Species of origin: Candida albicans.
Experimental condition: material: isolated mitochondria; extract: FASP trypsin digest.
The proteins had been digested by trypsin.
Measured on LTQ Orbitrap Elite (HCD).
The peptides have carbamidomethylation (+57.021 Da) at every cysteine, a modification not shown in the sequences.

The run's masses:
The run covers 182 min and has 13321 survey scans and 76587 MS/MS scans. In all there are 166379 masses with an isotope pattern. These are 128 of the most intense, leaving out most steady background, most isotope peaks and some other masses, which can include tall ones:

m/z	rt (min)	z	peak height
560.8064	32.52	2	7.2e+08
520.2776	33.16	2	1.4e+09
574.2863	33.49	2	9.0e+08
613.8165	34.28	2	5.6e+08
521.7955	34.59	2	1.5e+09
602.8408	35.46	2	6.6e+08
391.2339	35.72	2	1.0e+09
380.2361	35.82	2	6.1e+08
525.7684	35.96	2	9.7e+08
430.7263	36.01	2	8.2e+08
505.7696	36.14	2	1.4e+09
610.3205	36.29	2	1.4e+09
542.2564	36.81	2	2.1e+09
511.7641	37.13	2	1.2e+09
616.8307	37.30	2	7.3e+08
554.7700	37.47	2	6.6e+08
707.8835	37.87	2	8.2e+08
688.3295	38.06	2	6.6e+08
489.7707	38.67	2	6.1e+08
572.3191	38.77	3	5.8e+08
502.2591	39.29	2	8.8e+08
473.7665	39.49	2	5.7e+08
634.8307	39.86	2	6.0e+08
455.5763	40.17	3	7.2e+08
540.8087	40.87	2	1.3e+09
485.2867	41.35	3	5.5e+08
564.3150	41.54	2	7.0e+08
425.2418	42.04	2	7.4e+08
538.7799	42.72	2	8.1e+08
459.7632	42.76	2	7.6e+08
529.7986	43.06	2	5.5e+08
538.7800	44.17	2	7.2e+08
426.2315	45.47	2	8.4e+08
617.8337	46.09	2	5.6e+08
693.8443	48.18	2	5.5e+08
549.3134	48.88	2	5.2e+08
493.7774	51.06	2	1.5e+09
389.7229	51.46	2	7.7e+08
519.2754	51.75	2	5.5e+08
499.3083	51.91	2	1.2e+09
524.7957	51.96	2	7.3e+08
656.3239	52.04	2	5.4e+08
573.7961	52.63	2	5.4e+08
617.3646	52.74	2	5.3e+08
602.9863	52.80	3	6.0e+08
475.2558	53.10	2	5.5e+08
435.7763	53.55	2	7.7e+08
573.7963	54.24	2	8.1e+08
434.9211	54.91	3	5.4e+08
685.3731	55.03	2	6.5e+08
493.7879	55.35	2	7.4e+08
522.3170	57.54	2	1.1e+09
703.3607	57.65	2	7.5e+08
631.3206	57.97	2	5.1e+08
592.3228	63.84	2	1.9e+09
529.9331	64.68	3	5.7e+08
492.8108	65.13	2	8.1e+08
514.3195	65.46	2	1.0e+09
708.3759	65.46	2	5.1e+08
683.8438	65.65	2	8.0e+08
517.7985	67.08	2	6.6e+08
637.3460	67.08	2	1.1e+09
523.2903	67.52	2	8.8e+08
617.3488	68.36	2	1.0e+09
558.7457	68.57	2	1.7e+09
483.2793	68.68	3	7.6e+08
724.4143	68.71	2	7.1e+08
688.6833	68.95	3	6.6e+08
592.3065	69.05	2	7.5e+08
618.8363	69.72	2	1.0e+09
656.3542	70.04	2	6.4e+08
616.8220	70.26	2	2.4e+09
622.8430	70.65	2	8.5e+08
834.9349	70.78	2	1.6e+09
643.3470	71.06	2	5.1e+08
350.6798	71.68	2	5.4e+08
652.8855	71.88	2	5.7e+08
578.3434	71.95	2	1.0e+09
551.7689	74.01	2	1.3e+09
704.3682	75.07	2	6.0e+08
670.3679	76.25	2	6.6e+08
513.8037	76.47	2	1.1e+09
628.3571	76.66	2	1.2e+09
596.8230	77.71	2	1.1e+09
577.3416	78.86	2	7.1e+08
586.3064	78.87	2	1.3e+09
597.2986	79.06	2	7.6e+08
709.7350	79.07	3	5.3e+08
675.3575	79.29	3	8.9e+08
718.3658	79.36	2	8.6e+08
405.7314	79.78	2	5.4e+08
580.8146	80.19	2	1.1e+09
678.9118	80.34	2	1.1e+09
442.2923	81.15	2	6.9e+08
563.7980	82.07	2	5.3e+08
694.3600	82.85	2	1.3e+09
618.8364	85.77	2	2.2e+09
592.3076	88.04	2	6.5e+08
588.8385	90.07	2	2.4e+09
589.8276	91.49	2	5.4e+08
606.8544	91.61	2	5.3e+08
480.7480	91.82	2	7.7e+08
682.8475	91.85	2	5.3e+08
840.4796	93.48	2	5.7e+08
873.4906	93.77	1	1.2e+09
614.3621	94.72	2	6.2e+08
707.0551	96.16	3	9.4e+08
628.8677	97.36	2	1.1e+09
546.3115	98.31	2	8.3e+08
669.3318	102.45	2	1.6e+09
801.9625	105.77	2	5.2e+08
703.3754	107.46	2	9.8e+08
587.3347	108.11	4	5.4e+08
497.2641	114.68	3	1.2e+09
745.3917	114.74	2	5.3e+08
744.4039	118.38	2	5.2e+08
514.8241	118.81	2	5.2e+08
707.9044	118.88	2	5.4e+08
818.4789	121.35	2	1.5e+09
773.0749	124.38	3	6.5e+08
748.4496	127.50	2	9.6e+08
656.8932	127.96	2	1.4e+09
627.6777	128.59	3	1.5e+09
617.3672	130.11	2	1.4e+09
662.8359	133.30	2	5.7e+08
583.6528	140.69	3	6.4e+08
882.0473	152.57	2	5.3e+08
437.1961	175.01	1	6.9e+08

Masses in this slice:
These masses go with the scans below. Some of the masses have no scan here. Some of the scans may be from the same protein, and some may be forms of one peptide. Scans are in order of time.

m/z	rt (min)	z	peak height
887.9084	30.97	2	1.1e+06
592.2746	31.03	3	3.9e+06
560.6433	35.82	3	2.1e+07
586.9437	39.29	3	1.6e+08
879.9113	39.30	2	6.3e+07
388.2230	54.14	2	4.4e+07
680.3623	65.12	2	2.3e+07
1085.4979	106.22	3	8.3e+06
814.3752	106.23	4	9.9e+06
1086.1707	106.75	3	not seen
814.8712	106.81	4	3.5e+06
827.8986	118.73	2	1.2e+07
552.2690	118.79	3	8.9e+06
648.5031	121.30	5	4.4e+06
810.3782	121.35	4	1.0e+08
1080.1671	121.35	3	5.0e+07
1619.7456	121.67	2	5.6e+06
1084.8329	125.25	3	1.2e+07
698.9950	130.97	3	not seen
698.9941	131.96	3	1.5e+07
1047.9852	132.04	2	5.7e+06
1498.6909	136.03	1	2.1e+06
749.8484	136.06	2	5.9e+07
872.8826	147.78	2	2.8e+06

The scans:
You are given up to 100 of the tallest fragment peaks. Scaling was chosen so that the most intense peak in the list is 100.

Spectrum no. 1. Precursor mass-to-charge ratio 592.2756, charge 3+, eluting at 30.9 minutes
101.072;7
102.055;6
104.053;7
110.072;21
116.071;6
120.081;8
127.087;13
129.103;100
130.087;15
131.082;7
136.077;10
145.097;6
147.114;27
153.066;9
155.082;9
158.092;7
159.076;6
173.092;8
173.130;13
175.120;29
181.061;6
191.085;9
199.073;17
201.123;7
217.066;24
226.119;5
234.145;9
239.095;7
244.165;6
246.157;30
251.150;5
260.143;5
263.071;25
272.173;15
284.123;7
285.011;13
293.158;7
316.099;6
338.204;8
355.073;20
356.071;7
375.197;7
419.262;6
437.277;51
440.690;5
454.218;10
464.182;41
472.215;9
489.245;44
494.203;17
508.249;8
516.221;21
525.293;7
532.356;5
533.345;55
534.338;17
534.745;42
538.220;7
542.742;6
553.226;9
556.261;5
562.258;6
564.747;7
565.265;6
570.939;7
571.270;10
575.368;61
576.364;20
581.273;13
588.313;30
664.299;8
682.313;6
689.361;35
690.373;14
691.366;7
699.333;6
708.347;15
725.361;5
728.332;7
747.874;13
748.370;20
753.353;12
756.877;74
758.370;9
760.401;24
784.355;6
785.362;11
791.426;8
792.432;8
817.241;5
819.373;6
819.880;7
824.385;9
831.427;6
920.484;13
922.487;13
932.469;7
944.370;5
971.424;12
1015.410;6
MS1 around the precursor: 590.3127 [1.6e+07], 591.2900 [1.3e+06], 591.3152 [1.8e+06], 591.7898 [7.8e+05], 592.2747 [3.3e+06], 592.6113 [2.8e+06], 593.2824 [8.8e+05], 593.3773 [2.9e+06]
Fragment annotation:
Imm-E 102.055
Imm-M 104.053
y1-NH3 158.092
y1 175.120
b2-CH4SO 199.073
y2 246.157
b2 263.071
y3 375.197
b8-NH3²⁺ 464.182
y4-NH3 472.215
y4 489.245
p-CH4SO³⁺ 570.939
p-CH4SO³⁺ isotope 571.270
internal PPRDD 581.273
y5 588.313
y6 689.361
y13-H2O²⁺ 699.333
y13²⁺ 708.347
y14-H2O²⁺ 747.874
y14-NH3²⁺ 748.370
y14²⁺ 756.877
y7 760.401
y8 831.427
y9 932.469
b8 944.370
b9 1015.410
Best match: M[+15.9949]DPPRDDTAATVNEAR
Match confidence: 99%
Protein: Plasma membrane ATPase 1 (PMA1, P28877)

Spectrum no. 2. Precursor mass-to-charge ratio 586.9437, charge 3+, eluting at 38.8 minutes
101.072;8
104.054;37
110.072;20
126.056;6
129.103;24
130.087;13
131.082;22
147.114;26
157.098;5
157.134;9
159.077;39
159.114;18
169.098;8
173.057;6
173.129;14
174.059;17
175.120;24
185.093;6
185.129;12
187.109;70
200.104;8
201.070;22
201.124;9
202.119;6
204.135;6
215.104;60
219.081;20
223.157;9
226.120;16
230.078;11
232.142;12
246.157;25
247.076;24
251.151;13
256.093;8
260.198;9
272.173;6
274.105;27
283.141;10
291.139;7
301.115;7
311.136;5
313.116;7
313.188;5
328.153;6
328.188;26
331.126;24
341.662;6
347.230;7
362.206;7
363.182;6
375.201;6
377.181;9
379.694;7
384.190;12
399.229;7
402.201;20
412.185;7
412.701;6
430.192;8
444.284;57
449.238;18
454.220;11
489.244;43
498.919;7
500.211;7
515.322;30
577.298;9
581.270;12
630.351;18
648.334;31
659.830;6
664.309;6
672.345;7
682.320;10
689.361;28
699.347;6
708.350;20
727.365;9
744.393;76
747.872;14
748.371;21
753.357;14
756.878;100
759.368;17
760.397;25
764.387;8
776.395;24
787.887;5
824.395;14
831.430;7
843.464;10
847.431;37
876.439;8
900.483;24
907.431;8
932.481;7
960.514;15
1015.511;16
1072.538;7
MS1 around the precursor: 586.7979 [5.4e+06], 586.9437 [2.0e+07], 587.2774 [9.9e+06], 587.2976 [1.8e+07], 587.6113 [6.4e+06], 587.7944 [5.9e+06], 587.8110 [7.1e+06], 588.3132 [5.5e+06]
Compared with scan 1, this peptide measures about 16.00 Da lighter. Recurring here: scan 1's y3, y4, y6, y7, y8, y9, y13²⁺ and y14²⁺. Shifted by that mass: scan 1's b2 to 247.076.
Fragment annotation:
Imm-M 104.054
y1 175.120
a2 219.081
y2 246.157
b2 247.076
y3 375.201
y4 489.244
b9²⁺ 500.211
p-NH3³⁺ 581.270
y12²⁺ 659.830
internal PPRDDT 682.320
y6 689.361
y13-H2O²⁺ 699.347
y13²⁺ 708.350
y14-H2O²⁺ 747.872
y14-NH3²⁺ 748.371
y14²⁺ 756.878
y7 760.397
y8 831.430
y9 932.481
Best match: MDPPRDDTAATVNEAR
Match confidence: 99%
Protein: Plasma membrane ATPase 1 (PMA1, P28877)

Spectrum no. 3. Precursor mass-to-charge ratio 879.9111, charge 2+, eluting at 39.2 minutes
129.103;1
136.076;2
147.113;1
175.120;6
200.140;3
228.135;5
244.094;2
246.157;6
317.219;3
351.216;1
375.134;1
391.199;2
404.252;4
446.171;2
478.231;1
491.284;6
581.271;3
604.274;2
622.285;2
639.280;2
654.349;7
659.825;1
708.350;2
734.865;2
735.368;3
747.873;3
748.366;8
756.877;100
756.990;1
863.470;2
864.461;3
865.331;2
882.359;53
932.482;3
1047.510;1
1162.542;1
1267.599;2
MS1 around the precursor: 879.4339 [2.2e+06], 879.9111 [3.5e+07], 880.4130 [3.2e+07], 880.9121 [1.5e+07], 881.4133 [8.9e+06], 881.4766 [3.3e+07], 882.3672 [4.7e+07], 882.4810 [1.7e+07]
The same neutral mass as scan 2, in a different charge state and at about the same time. Recurring here: that scan's y1, y2, y9, y12²⁺, y13²⁺ and y14²⁺.
Fragment annotation:
y1 175.120
internal NE 244.094
y2 246.157
internal PPR 351.216
internal PPRDD 581.271
y12²⁺ 659.825
y13²⁺ 708.350
y14-H2O²⁺ 747.873
y14-NH3²⁺ 748.366
y14²⁺ 756.877
y9 932.482
y10 1047.510
y11 1162.542
Best match: MDPPRDDTAATVNEAR
Match confidence: 99%
Protein: Plasma membrane ATPase 1 (PMA1, P28877)

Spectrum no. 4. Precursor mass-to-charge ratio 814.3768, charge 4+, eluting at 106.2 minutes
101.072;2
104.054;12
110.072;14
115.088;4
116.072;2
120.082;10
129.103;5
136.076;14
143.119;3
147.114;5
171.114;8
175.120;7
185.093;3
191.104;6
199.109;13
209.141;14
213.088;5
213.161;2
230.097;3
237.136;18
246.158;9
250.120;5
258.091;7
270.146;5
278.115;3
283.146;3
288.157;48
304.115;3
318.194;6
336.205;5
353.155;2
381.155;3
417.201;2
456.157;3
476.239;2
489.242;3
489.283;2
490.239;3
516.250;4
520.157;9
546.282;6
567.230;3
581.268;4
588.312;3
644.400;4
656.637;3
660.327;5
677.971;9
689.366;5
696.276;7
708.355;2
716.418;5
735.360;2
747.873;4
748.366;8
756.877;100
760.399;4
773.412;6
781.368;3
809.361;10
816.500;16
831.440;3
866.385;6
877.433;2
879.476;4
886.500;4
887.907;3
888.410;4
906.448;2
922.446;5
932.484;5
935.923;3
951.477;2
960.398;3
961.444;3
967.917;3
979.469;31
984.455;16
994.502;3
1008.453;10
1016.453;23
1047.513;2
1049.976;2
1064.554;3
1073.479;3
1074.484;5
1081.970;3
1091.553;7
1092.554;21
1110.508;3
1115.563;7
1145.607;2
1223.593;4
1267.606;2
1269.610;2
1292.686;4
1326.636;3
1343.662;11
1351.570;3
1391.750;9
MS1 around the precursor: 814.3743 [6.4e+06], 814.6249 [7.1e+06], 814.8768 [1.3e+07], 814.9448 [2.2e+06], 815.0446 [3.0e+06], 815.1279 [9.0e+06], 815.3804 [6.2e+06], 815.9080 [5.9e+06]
Against scan 1, this peptide measures about 1479.67 Da heavier. Recurring here: scan 1's y4, y5, y6, y7, y8, y9, y13²⁺ and y14²⁺.
Fragment annotation:
Imm-M 104.054
Imm-H 110.072
internal LG-CO 143.119
internal LG 171.114
y1 175.120
internal DP-CO 185.093
internal DP 213.088
internal PC-CO 230.097
y2 246.158
internal PC 258.091
b4 381.155
y4 489.242
b9²⁺ 490.239
internal PCM[+15.9949]D 520.157
b5 567.230
internal PPRDD 581.268
y5 588.312
y18³⁺ 677.971
y6 689.366
b6 696.276
y13²⁺ 708.355
y14-H2O²⁺ 747.873
y14-NH3²⁺ 748.366
y14²⁺ 756.877
y7 760.399
a7 781.368
b7 809.361
y8 831.440
y16²⁺ 887.907
y16²⁺ isotope 888.410
b8 922.446
y9 932.484
y17-CH4SO²⁺ 935.923
a9 951.477
y17²⁺ 967.917
b9 979.469
y18-CH4SO²⁺ 984.455
y18²⁺ 1016.453
y10 1047.513
y19-CH4SO²⁺ 1049.976
a10 1064.554
y19²⁺ 1081.970
b10 1092.554
b11 1223.593
Best match: GEGHWEILGIMPCM[+15.9949]DPPRDDTAATVNEAR
Match confidence: 99%
Protein: Plasma membrane ATPase 1 (PMA1, P28877)
Probably mixed in: HVVFGEVTDGLDIVK (2+, m/z 814.44): y1 147.114, b2 237.136, b3 336.205, y6 644.400, y11 1145.607, b12 1269.610, y12 1292.686, y13 1391.750

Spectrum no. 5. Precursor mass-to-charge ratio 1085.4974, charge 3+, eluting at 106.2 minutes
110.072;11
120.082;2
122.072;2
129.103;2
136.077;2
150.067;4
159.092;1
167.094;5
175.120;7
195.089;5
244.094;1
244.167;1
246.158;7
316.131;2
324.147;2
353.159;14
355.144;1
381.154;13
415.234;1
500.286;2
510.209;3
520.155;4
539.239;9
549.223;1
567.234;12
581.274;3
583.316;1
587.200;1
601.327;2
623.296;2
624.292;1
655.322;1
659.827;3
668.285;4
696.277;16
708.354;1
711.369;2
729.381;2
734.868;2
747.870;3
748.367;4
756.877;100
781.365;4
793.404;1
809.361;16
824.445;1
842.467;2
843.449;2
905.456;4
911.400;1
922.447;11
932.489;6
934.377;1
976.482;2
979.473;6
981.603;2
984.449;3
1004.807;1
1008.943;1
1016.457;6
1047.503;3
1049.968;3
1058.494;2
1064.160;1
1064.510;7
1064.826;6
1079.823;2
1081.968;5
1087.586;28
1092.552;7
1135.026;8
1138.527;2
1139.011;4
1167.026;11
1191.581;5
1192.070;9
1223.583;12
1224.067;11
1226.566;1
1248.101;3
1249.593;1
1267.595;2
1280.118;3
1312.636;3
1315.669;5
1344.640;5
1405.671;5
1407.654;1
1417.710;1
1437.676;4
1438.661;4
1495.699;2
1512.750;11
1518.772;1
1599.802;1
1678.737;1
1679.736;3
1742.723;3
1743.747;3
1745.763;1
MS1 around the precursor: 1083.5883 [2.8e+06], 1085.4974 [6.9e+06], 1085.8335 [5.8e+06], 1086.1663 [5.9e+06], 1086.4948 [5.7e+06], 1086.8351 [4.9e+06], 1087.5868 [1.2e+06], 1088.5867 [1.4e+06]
Same neutral mass as scan 4, at another charge and at about the same time. The peaks in common include that scan's y1, y2, y9, y10, y13²⁺, y14²⁺, y18²⁺ and y19²⁺.
Fragment annotation:
Imm-H 110.072
Imm-W 159.092
internal GH-CO 167.094
y1 175.120
internal GH 195.089
b3 244.094
y2 246.158
internal WE 316.131
internal HW 324.147
a4 353.159
b4 381.154
internal EGHW 510.209
internal PCM[+15.9949]D 520.155
a5 539.239
b5-H2O 549.223
b5 567.234
internal PPRDD 581.274
y12²⁺ 659.827
a6 668.285
b6 696.277
y13²⁺ 708.354
y14-H2O²⁺ 747.870
y14-NH3²⁺ 748.367
y14²⁺ 756.877
a7 781.365
b7 809.361
b16-H2O²⁺ 911.400
b8 922.447
y9 932.489
b9 979.473
y18-CH4SO²⁺ 984.449
y18²⁺ 1016.457
y10 1047.503
y19-CH4SO²⁺ 1049.968
p-NH3³⁺ 1079.823
y19²⁺ 1081.968
b10 1092.552
y21-CH4SO²⁺ 1135.026
y20²⁺ 1138.527
y21²⁺ 1167.026
b11 1223.583
y23²⁺ 1280.118
y24-CH4SO²⁺ 1312.636
y24²⁺ 1344.640
y25-CH4SO²⁺ 1405.671
y25²⁺ 1437.676
y14 1512.750
b15-CH4SO 1678.737
b15-CH4SO isotope 1679.736
b15 1742.723
Best match: GEGHWEILGIMPCM[+15.9949]DPPRDDTAATVNEAR
Match confidence: 95%
Protein: Plasma membrane ATPase 1 (PMA1, P28877)

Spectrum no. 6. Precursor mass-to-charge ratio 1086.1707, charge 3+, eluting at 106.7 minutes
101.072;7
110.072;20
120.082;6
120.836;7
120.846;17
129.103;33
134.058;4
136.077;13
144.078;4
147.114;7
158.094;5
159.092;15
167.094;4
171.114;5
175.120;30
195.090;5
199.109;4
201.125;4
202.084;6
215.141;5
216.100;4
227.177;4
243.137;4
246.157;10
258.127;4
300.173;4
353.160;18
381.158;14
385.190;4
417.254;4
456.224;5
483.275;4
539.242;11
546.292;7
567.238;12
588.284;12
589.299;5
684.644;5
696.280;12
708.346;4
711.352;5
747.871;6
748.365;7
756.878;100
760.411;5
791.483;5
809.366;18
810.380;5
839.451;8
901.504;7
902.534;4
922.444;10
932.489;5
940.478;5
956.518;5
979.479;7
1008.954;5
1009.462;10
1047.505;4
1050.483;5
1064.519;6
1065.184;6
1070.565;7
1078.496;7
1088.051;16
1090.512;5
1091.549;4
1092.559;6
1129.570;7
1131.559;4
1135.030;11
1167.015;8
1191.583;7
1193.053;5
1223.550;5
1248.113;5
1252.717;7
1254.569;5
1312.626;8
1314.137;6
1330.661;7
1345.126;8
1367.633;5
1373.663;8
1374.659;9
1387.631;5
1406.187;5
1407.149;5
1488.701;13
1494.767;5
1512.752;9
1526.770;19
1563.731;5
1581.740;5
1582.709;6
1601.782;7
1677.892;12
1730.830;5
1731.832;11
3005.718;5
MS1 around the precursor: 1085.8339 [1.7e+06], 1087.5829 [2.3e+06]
Fragment annotation:
Imm-H 110.072
y1-NH3 158.094
Imm-W 159.092
y1 175.120
a3 216.100
y2 246.157
a4 353.160
b4 381.158
a5 539.242
b5 567.238
b6 696.280
y13²⁺ 708.346
y14-H2O²⁺ 747.871
y14-NH3²⁺ 748.365
y14²⁺ 756.878
y7 760.411
b7 809.366
b8 922.444
y9 932.489
b9 979.479
y10 1047.505
b10 1092.559
y21-CH4SO²⁺ 1135.030
y21²⁺ 1167.015
y22²⁺ 1223.550
y14-H2O 1494.767
y14 1512.752
Best match: GEGHWEILGIM[+15.9949]PCMDPPRDDTAATVNEAR at M+2
Match confidence: 50%
Not ruled out: GEGHWEILGIMPCM[+15.9949]DPPRDDTAATVNEAR at M+2 (40%)
Protein: Plasma membrane ATPase 1 (PMA1, P28877)

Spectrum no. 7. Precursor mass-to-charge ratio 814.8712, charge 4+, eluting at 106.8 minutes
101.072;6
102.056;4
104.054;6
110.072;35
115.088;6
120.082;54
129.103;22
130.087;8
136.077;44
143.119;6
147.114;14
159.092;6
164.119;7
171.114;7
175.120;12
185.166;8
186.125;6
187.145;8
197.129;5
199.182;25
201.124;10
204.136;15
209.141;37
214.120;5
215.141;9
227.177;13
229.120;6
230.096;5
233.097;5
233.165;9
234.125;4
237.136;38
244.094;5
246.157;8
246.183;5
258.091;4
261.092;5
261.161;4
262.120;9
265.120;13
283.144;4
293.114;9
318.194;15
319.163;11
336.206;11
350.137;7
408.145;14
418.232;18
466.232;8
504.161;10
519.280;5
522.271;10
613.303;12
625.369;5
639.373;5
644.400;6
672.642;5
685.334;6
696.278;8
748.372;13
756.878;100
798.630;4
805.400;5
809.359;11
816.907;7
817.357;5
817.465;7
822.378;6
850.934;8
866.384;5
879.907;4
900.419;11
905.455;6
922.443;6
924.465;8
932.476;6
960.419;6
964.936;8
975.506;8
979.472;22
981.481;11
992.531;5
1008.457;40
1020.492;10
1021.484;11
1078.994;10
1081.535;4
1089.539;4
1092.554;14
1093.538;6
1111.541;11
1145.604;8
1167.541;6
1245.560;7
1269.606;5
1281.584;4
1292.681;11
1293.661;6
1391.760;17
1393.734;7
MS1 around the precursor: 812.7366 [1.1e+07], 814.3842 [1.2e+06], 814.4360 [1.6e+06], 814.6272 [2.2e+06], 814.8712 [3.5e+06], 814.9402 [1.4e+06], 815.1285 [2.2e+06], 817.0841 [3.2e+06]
Fragment annotation:
Imm-E 102.056
Imm-M 104.054
Imm-H 110.072
Imm-W 159.092
y1 175.120
b3 244.094
y2 246.157
internal PCMD 504.161
y18³⁺ 672.642
b6 696.278
y14-NH3²⁺ 748.372
y14²⁺ 756.878
y15-H2O²⁺ 805.400
b7 809.359
y16²⁺ 879.907
b8 922.443
y9 932.476
b9 979.472
y18²⁺ 1008.457
b10 1092.554
Best match: GEGHWEILGIM[+15.9949]PCMDPPRDDTAATVNEAR at M+2
Match confidence: 90%
Protein: Plasma membrane ATPase 1 (PMA1, P28877)

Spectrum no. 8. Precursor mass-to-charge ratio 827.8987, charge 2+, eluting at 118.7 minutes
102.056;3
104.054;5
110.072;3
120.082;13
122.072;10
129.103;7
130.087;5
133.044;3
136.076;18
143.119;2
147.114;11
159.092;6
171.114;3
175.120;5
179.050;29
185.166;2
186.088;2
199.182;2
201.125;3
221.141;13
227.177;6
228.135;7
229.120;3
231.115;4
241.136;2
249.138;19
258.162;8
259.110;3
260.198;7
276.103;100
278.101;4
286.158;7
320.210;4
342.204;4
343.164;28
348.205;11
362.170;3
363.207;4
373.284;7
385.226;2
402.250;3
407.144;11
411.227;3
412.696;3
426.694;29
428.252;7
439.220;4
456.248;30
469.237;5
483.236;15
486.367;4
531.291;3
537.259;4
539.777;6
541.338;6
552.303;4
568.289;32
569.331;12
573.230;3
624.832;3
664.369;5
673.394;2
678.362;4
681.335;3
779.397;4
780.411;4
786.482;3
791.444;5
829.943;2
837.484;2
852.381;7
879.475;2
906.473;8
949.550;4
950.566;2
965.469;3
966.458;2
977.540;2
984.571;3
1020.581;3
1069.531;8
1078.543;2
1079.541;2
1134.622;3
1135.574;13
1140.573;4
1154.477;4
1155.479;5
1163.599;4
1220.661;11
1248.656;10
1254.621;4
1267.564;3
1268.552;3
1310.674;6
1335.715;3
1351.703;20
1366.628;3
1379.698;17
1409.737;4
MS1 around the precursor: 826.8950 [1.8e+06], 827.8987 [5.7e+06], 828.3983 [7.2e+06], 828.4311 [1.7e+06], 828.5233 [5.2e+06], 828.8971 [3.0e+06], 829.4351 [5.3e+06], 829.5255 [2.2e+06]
Fragment annotation:
Imm-E 102.056
Imm-M 104.054
Imm-H 110.072
Imm-C(cam) 133.044
Imm-W 159.092
y1 179.050
y2 276.103
y3 407.144
b7²⁺ 426.694
b8²⁺ 483.236
b5 537.259
b9²⁺ 539.777
b10²⁺ 568.289
b11²⁺ 624.832
b7 852.381
b8 965.469
b9 1078.543
b9 isotope 1079.541
b10 1135.574
a11 1220.661
b11 1248.656
a12 1351.703
b12 1379.698
Best match: RGEGHWEILGIMPC
Match confidence: 99%
Protein: Plasma membrane ATPase 1 (PMA1, P28877)

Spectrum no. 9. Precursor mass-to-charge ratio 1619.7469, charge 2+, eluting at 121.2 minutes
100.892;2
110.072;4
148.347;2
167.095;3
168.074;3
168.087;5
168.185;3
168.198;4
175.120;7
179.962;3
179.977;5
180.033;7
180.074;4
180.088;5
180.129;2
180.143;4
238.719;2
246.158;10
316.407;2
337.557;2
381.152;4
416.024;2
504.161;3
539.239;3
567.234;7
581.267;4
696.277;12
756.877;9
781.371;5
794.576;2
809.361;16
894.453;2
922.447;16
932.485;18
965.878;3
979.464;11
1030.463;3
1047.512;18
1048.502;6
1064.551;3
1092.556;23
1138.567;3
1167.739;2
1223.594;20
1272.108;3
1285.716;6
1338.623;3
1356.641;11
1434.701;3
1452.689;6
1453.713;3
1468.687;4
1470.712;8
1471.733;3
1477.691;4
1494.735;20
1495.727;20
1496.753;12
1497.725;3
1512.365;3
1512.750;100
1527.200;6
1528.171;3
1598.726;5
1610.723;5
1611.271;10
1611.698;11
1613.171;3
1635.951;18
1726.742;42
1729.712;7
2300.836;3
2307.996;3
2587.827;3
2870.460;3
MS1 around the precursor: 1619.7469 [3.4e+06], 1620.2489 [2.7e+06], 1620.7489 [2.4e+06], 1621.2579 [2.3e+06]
Against scan 5, the neutral mass is about 15.99 Da lighter. The peaks in common include scan 5's b10, b11, y1, y2, y9, y10, y14 and y14²⁺. Moved by the same mass, divided by the ion's charge: that scan's b15 to 1726.742, y23²⁺ to 1272.108.
Fragment annotation:
Imm-H 110.072
y1 175.120
y2 246.158
b4 381.152
internal PCMD 504.161
a5 539.239
b5 567.234
internal PPRDD 581.267
b6 696.277
y14²⁺ 756.877
a7 781.371
b7 809.361
a8 894.453
b8 922.447
y9 932.485
b9 979.464
y10 1047.512
a10 1064.551
b10 1092.556
b11 1223.594
y23²⁺ 1272.108
y14-H2O 1494.735
y14-NH3 1495.727
y14 1512.750
b15 1726.742
Best match: GEGHWEILGIMPCMDPPRDDTAATVNEAR
Match confidence: 99%
Protein: Plasma membrane ATPase 1 (PMA1, P28877)

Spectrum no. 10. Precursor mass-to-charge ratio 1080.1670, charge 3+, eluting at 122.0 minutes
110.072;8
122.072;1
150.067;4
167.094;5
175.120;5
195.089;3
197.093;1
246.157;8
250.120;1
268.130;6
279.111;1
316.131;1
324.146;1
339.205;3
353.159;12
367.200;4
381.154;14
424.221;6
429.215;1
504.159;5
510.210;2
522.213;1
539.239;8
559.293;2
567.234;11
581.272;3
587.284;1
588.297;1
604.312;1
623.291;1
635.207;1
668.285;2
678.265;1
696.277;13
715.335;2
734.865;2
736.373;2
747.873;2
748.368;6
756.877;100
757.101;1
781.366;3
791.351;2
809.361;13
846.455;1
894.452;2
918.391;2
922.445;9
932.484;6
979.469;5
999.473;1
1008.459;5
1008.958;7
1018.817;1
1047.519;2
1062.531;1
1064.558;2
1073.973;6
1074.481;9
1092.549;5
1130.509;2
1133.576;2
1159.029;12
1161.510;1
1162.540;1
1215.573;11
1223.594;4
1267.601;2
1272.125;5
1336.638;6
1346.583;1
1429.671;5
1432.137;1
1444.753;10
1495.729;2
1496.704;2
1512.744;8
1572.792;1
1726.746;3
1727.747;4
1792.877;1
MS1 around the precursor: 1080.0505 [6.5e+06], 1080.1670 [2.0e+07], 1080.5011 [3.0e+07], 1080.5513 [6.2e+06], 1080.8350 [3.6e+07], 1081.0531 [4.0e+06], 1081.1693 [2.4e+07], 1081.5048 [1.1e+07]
Same neutral mass as scan 9, at another charge. Recurring here: scan 9's b11, b15, y1, y2, y9, y10, y14 and y14²⁺.
Fragment annotation:
Imm-H 110.072
internal GH-CO 167.094
y1 175.120
internal GH 195.089
y2 246.157
internal WE 316.131
internal HW 324.146
a4 353.159
b4 381.154
internal WEI 429.215
internal PCMD 504.159
internal EGHW 510.210
a5 539.239
b5 567.234
internal PPRDD 581.272
a6 668.285
b6-H2O 678.265
b6 696.277
y14-H2O²⁺ 747.873
y14-NH3²⁺ 748.368
y14²⁺ 756.877
a7 781.366
b7-H2O 791.351
b7 809.361
a8 894.452
b8 922.445
y9 932.484
b9 979.469
y18²⁺ 1008.459
y18²⁺ isotope 1008.958
y10 1047.519
a10 1064.558
y19²⁺ 1073.973
y19²⁺ isotope 1074.481
b10 1092.549
y20²⁺ 1130.509
y21²⁺ 1159.029
y11 1162.540
y22²⁺ 1215.573
b11 1223.594
y24²⁺ 1336.638
y25²⁺ 1429.671
y14-NH3 1495.729
y14 1512.744
b15 1726.746
b15 isotope 1727.747
Best match: GEGHWEILGIMPCMDPPRDDTAATVNEAR
Match confidence: 99%
Protein: Plasma membrane ATPase 1 (PMA1, P28877)

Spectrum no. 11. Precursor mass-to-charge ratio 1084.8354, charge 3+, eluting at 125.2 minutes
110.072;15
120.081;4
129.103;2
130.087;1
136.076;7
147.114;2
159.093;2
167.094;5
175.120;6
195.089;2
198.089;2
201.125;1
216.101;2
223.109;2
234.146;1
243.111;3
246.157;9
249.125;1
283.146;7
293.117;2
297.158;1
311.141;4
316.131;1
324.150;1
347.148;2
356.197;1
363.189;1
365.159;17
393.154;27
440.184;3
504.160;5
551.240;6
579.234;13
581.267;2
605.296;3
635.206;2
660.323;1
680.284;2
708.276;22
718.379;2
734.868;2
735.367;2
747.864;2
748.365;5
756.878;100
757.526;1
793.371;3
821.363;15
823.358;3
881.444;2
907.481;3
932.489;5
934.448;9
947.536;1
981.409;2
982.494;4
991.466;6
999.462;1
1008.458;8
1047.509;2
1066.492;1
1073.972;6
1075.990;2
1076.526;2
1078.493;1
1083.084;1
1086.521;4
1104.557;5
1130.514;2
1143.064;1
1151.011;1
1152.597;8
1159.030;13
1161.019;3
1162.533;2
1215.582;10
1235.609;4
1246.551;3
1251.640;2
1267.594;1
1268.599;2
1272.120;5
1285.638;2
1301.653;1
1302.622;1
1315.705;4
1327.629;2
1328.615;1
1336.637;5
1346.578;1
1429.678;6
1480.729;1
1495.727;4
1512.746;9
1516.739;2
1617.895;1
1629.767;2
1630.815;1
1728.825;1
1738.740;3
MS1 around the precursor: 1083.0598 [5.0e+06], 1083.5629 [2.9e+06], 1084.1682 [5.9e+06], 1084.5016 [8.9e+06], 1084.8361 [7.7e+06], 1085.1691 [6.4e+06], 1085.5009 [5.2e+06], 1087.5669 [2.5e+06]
Against scan 9, this peptide measures about 14.01 Da heavier. Recurring here: scan 9's y1, y2, y9, y10, y14, y14²⁺ and y23²⁺.
Fragment annotation:
Imm-H 110.072
Imm-W 159.093
internal GH-CO 167.094
y1 175.120
internal GH 195.089
b4²⁺ 198.089
internal TV 201.125
y2 246.157
internal WE 316.131
internal HW 324.150
internal PCMD 504.160
internal PPRDD 581.267
y14-H2O²⁺ 747.864
y14-NH3²⁺ 748.365
y14²⁺ 756.878
y9 932.489
y18-H2O²⁺ 999.462
y18²⁺ 1008.458
y10 1047.509
y19²⁺ 1073.972
y20²⁺ 1130.514
y21²⁺ 1159.030
b20²⁺ 1161.019
y11 1162.533
y22²⁺ 1215.582
y23²⁺ 1272.120
y24-H2O²⁺ 1327.629
y24²⁺ 1336.637
y25²⁺ 1429.678
y14-NH3 1495.727
y14 1512.746
Best match: GE[+14.0157]GHWEILGIMPCMDPPRDDTAATVNEAR
Match confidence: 85%
Protein: Plasma membrane ATPase 1 (PMA1, P28877)

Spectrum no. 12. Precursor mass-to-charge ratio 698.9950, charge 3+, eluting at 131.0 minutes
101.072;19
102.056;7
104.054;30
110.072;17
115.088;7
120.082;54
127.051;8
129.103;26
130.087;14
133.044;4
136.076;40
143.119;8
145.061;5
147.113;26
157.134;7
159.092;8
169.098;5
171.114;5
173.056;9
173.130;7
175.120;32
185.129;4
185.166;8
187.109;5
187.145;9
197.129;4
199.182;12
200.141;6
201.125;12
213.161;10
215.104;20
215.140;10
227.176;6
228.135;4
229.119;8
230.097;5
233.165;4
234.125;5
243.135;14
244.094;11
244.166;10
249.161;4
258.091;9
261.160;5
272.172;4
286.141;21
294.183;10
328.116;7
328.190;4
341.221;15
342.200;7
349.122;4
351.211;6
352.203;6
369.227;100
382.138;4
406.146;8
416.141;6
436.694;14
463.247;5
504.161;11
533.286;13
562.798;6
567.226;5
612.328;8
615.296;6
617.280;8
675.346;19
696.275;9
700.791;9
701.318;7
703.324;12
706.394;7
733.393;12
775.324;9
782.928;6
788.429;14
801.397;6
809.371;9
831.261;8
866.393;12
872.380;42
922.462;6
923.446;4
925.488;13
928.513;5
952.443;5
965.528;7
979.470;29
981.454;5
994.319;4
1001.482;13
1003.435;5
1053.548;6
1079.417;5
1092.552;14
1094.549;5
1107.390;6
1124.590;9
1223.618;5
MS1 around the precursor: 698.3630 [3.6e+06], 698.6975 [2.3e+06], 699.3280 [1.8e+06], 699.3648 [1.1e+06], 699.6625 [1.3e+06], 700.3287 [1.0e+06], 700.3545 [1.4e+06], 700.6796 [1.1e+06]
Compared with scan 10, the neutral mass is about 1143.52 Da lighter. Recurring here: that scan's b6, b7, b9, b10 and y1. Moved by the same mass, divided by the ion's charge: that scan's y14 to 369.227 (y3 here), y18²⁺ to 436.694 (y7²⁺ here).
Fragment annotation:
Imm-E 102.056
Imm-M 104.054
Imm-H 110.072
Imm-C(cam) 133.044
Imm-W 159.092
y1 175.120
b3 244.094
y2 272.172
y3-NH3 352.203
y3 369.227
y7²⁺ 436.694
internal PCMD 504.161
y5 615.296
b6 696.275
y6 775.324
b7 809.371
y7 872.380
b9 979.470
b10 1092.552
Best match: GEGHWEILGIMPCMDPPR
Match confidence: 99%
Protein: Plasma membrane ATPase 1 (PMA1, P28877)

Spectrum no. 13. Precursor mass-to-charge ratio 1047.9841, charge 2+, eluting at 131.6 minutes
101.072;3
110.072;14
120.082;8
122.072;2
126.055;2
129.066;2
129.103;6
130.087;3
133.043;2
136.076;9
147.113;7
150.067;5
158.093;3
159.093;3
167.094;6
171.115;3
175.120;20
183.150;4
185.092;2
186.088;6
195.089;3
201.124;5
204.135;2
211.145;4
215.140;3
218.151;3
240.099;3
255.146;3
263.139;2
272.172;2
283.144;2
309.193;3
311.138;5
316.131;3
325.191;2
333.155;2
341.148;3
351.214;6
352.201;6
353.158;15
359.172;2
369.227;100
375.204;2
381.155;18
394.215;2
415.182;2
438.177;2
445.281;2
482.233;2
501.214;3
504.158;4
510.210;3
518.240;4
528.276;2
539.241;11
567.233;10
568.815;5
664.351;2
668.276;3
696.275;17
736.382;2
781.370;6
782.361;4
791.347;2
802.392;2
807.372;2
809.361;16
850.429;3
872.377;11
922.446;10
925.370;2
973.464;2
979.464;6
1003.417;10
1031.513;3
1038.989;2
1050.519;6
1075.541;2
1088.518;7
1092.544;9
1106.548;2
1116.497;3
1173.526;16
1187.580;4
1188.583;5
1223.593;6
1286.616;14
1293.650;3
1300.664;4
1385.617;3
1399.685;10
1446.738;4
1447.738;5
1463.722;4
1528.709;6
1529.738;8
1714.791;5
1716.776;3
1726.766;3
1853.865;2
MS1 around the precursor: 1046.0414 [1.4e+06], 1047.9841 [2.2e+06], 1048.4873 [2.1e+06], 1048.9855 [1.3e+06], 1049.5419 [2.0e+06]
The same neutral mass as scan 12, at another charge. Shared peaks include that scan's b6, b7, b9, b10, y1, y2, y3 and y7.
Fragment annotation:
Imm-H 110.072
Imm-C(cam) 133.043
y1-NH3 158.093
Imm-W 159.093
internal GH-CO 167.094
internal LG 171.115
y1 175.120
internal GH 195.089
y2-NH3 255.146
y2 272.172
internal WE 316.131
y3-H2O 351.214
y3-NH3 352.201
a4 353.158
y3 369.227
b4 381.155
internal PCMD 504.158
internal EGHW 510.210
a5 539.241
b5 567.233
a6 668.276
b6 696.275
a7 781.370
b7-H2O 791.347
b7 809.361
y7 872.377
b8 922.446
b9 979.464
y8 1003.417
p-H2O²⁺ 1038.989
b10 1092.544
y9 1116.497
y10 1173.526
b11 1223.593
y11 1286.616
y12 1399.685
y13 1528.709
y14 1714.791
b15 1726.766
Best match: GEGHWEILGIMPCMDPPR
Match confidence: 99%
Protein: Plasma membrane ATPase 1 (PMA1, P28877)

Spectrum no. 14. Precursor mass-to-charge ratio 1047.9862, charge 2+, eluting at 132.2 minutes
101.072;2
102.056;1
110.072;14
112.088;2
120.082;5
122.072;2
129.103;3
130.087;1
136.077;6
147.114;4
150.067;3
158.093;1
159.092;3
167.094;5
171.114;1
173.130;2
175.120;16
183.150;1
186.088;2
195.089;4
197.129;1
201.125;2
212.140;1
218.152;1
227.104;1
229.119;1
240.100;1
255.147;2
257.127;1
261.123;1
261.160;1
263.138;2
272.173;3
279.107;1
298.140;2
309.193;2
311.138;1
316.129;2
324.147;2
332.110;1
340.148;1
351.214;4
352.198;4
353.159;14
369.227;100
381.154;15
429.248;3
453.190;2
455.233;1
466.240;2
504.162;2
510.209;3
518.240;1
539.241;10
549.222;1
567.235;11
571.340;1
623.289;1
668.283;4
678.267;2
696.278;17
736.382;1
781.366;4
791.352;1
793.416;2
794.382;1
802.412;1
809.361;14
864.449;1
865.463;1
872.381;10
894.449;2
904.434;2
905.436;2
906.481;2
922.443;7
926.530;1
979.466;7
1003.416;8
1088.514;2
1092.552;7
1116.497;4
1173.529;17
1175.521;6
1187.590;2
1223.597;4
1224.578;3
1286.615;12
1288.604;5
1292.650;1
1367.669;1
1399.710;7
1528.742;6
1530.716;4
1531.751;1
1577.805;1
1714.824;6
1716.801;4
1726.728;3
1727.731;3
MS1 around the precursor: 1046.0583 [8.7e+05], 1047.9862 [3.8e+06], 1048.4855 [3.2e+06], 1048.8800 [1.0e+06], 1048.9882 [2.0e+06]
The same precursor as scan 13. Recurring here: that scan's y3, y7, y8, y9, y10, y11, y12 and y14.
Fragment annotation:
Imm-E 102.056
Imm-H 110.072
Imm-R-NH3 112.088
y1-NH3 158.093
Imm-W 159.092
internal GH-CO 167.094
internal LG 171.114
y1 175.120
internal GH 195.089
y2-NH3 255.147
y2 272.173
internal WE 316.129
internal HW 324.147
y3-H2O 351.214
y3-NH3 352.198
a4 353.159
y3 369.227
b4 381.154
internal HWE 453.190
y4-H2O 466.240
internal PCMD 504.162
internal EGHW 510.209
a5 539.241
b5-H2O 549.222
b5 567.235
a6 668.283
b6-H2O 678.267
b6 696.278
a7 781.366
b7-H2O 791.352
b7 809.361
y7 872.381
a8 894.449
b8-H2O 904.434
b8-H2O isotope 905.436
b8 922.443
b9 979.466
y8 1003.416
b10 1092.552
y9 1116.497
y10 1173.529
b11 1223.597
y11 1286.615
y12 1399.710
y13 1528.742
y14 1714.824
Best match: GEGHWEILGIMPCMDPPR
Match confidence: 99%
Protein: Plasma membrane ATPase 1 (PMA1, P28877)

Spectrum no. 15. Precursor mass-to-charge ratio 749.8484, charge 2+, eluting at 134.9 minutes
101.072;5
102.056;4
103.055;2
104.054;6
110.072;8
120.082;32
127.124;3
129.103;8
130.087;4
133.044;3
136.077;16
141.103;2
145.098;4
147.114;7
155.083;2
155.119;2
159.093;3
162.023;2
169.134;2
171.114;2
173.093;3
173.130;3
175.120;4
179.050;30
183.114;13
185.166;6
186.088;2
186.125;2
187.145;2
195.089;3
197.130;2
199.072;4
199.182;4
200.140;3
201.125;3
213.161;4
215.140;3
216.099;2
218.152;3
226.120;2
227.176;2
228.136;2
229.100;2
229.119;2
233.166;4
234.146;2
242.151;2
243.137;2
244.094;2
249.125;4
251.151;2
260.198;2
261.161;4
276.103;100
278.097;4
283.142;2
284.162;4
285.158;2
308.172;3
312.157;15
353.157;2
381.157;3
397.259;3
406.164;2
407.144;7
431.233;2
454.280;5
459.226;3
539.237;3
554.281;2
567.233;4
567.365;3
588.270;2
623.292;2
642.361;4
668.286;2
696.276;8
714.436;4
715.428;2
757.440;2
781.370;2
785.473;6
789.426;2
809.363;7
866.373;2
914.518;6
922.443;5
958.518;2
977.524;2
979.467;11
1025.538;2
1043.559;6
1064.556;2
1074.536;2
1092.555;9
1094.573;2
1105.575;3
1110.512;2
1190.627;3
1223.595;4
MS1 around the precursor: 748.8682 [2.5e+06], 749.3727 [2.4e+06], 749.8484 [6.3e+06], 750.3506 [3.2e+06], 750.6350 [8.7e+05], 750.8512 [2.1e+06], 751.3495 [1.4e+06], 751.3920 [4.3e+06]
Against scan 8, the neutral mass is about 156.10 Da lighter. Shared peaks include scan 8's y1, y2 and y3. Shifted by that mass: scan 8's b5 to 381.157 (b4 here), b7 to 696.276 (b6 here), b8 to 809.363 (b7 here), b9 to 922.443 (b8 here), b10 to 979.467 (b9 here).
Fragment annotation:
Imm-E 102.056
Imm-M 104.054
Imm-H 110.072
Imm-C(cam) 133.044
Imm-W 159.093
internal LG 171.114
y1 179.050
internal GH 195.089
internal IL-CO 199.182
internal EI-CO 215.140
a3 216.099
internal IL 227.176
internal MP 229.100
internal EI 243.137
b3 244.094
y2 276.103
a4 353.157
b4 381.157
y3 407.144
a5 539.237
b5 567.233
a6 668.286
b6 696.276
a7 781.370
b7 809.363
b8 922.443
b9 979.467
a10 1064.556
b10-H2O 1074.536
b10 1092.555
b11 1223.595
Best match: GEGHWEILGIMPC
Match confidence: 99%
Protein: Plasma membrane ATPase 1 (PMA1, P28877)

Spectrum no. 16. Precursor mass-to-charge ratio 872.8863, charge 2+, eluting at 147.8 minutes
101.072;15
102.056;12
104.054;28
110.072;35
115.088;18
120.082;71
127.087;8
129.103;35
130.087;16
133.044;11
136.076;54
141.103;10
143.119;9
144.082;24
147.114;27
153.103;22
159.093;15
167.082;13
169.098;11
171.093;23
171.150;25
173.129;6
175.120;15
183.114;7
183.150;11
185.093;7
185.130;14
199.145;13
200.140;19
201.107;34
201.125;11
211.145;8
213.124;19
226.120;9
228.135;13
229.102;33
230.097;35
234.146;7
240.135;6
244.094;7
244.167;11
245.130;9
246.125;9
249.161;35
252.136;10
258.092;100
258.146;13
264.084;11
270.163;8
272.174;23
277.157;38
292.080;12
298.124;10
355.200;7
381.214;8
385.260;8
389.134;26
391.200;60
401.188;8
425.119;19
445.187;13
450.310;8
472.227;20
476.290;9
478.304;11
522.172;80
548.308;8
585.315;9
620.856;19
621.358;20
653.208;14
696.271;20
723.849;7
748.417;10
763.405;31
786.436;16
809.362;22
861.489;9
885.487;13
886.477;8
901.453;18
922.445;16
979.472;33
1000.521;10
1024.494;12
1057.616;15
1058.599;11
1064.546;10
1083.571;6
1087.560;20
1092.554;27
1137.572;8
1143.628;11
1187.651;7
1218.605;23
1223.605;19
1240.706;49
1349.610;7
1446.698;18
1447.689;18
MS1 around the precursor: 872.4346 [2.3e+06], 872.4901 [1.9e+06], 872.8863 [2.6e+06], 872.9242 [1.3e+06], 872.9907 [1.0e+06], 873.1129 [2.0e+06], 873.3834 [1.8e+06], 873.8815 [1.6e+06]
Compared with scan 15, this peptide measures about 246.08 Da heavier. Recurring here: scan 15's b3, b6, b7, b8, b9, b10 and b11. Moved by the same mass: that scan's y1 to 425.119 (y3 here), y2 to 522.172 (y4 here), y3 to 653.208 (y5 here).
Fragment annotation:
Imm-E 102.056
Imm-M 104.054
Imm-H 110.072
Imm-C(cam) 133.044
Imm-W 159.093
b3 244.094
y3 425.119
y4 522.172
y5 653.208
b6 696.271
b7 809.362
b8 922.445
b9 979.472
b10 1092.554
b11 1223.605
Best match: GEGHWEILGIMPCMD
Match confidence: 99%
Protein: Plasma membrane ATPase 1 (PMA1, P28877)

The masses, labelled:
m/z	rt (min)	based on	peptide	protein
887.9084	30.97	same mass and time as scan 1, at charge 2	M[+15.9949]DPPRDDTAATVNEAR	PMA1
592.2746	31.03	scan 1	M[+15.9949]DPPRDDTAATVNEAR	PMA1
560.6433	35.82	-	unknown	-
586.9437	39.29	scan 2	MDPPRDDTAATVNEAR	PMA1
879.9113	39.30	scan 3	MDPPRDDTAATVNEAR	PMA1
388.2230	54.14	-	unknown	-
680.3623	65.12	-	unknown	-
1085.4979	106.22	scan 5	GEGHWEILGIMPCM[+15.9949]DPPRDDTAATVNEAR	PMA1
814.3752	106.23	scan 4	GEGHWEILGIMPCM[+15.9949]DPPRDDTAATVNEAR	PMA1
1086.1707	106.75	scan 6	GEGHWEILGIM[+15.9949]PCMDPPRDDTAATVNEAR at M+2 (site uncertain)	PMA1
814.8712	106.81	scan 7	GEGHWEILGIM[+15.9949]PCMDPPRDDTAATVNEAR at M+2	PMA1
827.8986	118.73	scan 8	RGEGHWEILGIMPC	PMA1
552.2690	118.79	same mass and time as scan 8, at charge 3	RGEGHWEILGIMPC	PMA1
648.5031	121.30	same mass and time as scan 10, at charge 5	GEGHWEILGIMPCMDPPRDDTAATVNEAR	PMA1
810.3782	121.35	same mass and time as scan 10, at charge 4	GEGHWEILGIMPCMDPPRDDTAATVNEAR	PMA1
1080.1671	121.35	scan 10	GEGHWEILGIMPCMDPPRDDTAATVNEAR	PMA1
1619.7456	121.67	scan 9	GEGHWEILGIMPCMDPPRDDTAATVNEAR	PMA1
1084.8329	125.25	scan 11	GE[+14.0157]GHWEILGIMPCMDPPRDDTAATVNEAR	PMA1
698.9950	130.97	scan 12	GEGHWEILGIMPCMDPPR	PMA1
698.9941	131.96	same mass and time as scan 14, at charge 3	GEGHWEILGIMPCMDPPR	PMA1
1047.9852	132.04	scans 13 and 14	GEGHWEILGIMPCMDPPR	PMA1
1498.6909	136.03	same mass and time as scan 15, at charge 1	GEGHWEILGIMPC	PMA1
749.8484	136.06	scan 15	GEGHWEILGIMPC	PMA1
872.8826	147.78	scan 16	GEGHWEILGIMPCMD	PMA1

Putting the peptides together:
- Scans 1, 2, 3, 4, 5, 6, 7, 8, 9, 10, 11, 12, 13, 14, 15 and 16: 6 peptides of Plasma membrane ATPase 1 (PMA1, P28877). These scans cover residues 496-525 of its 895 residues.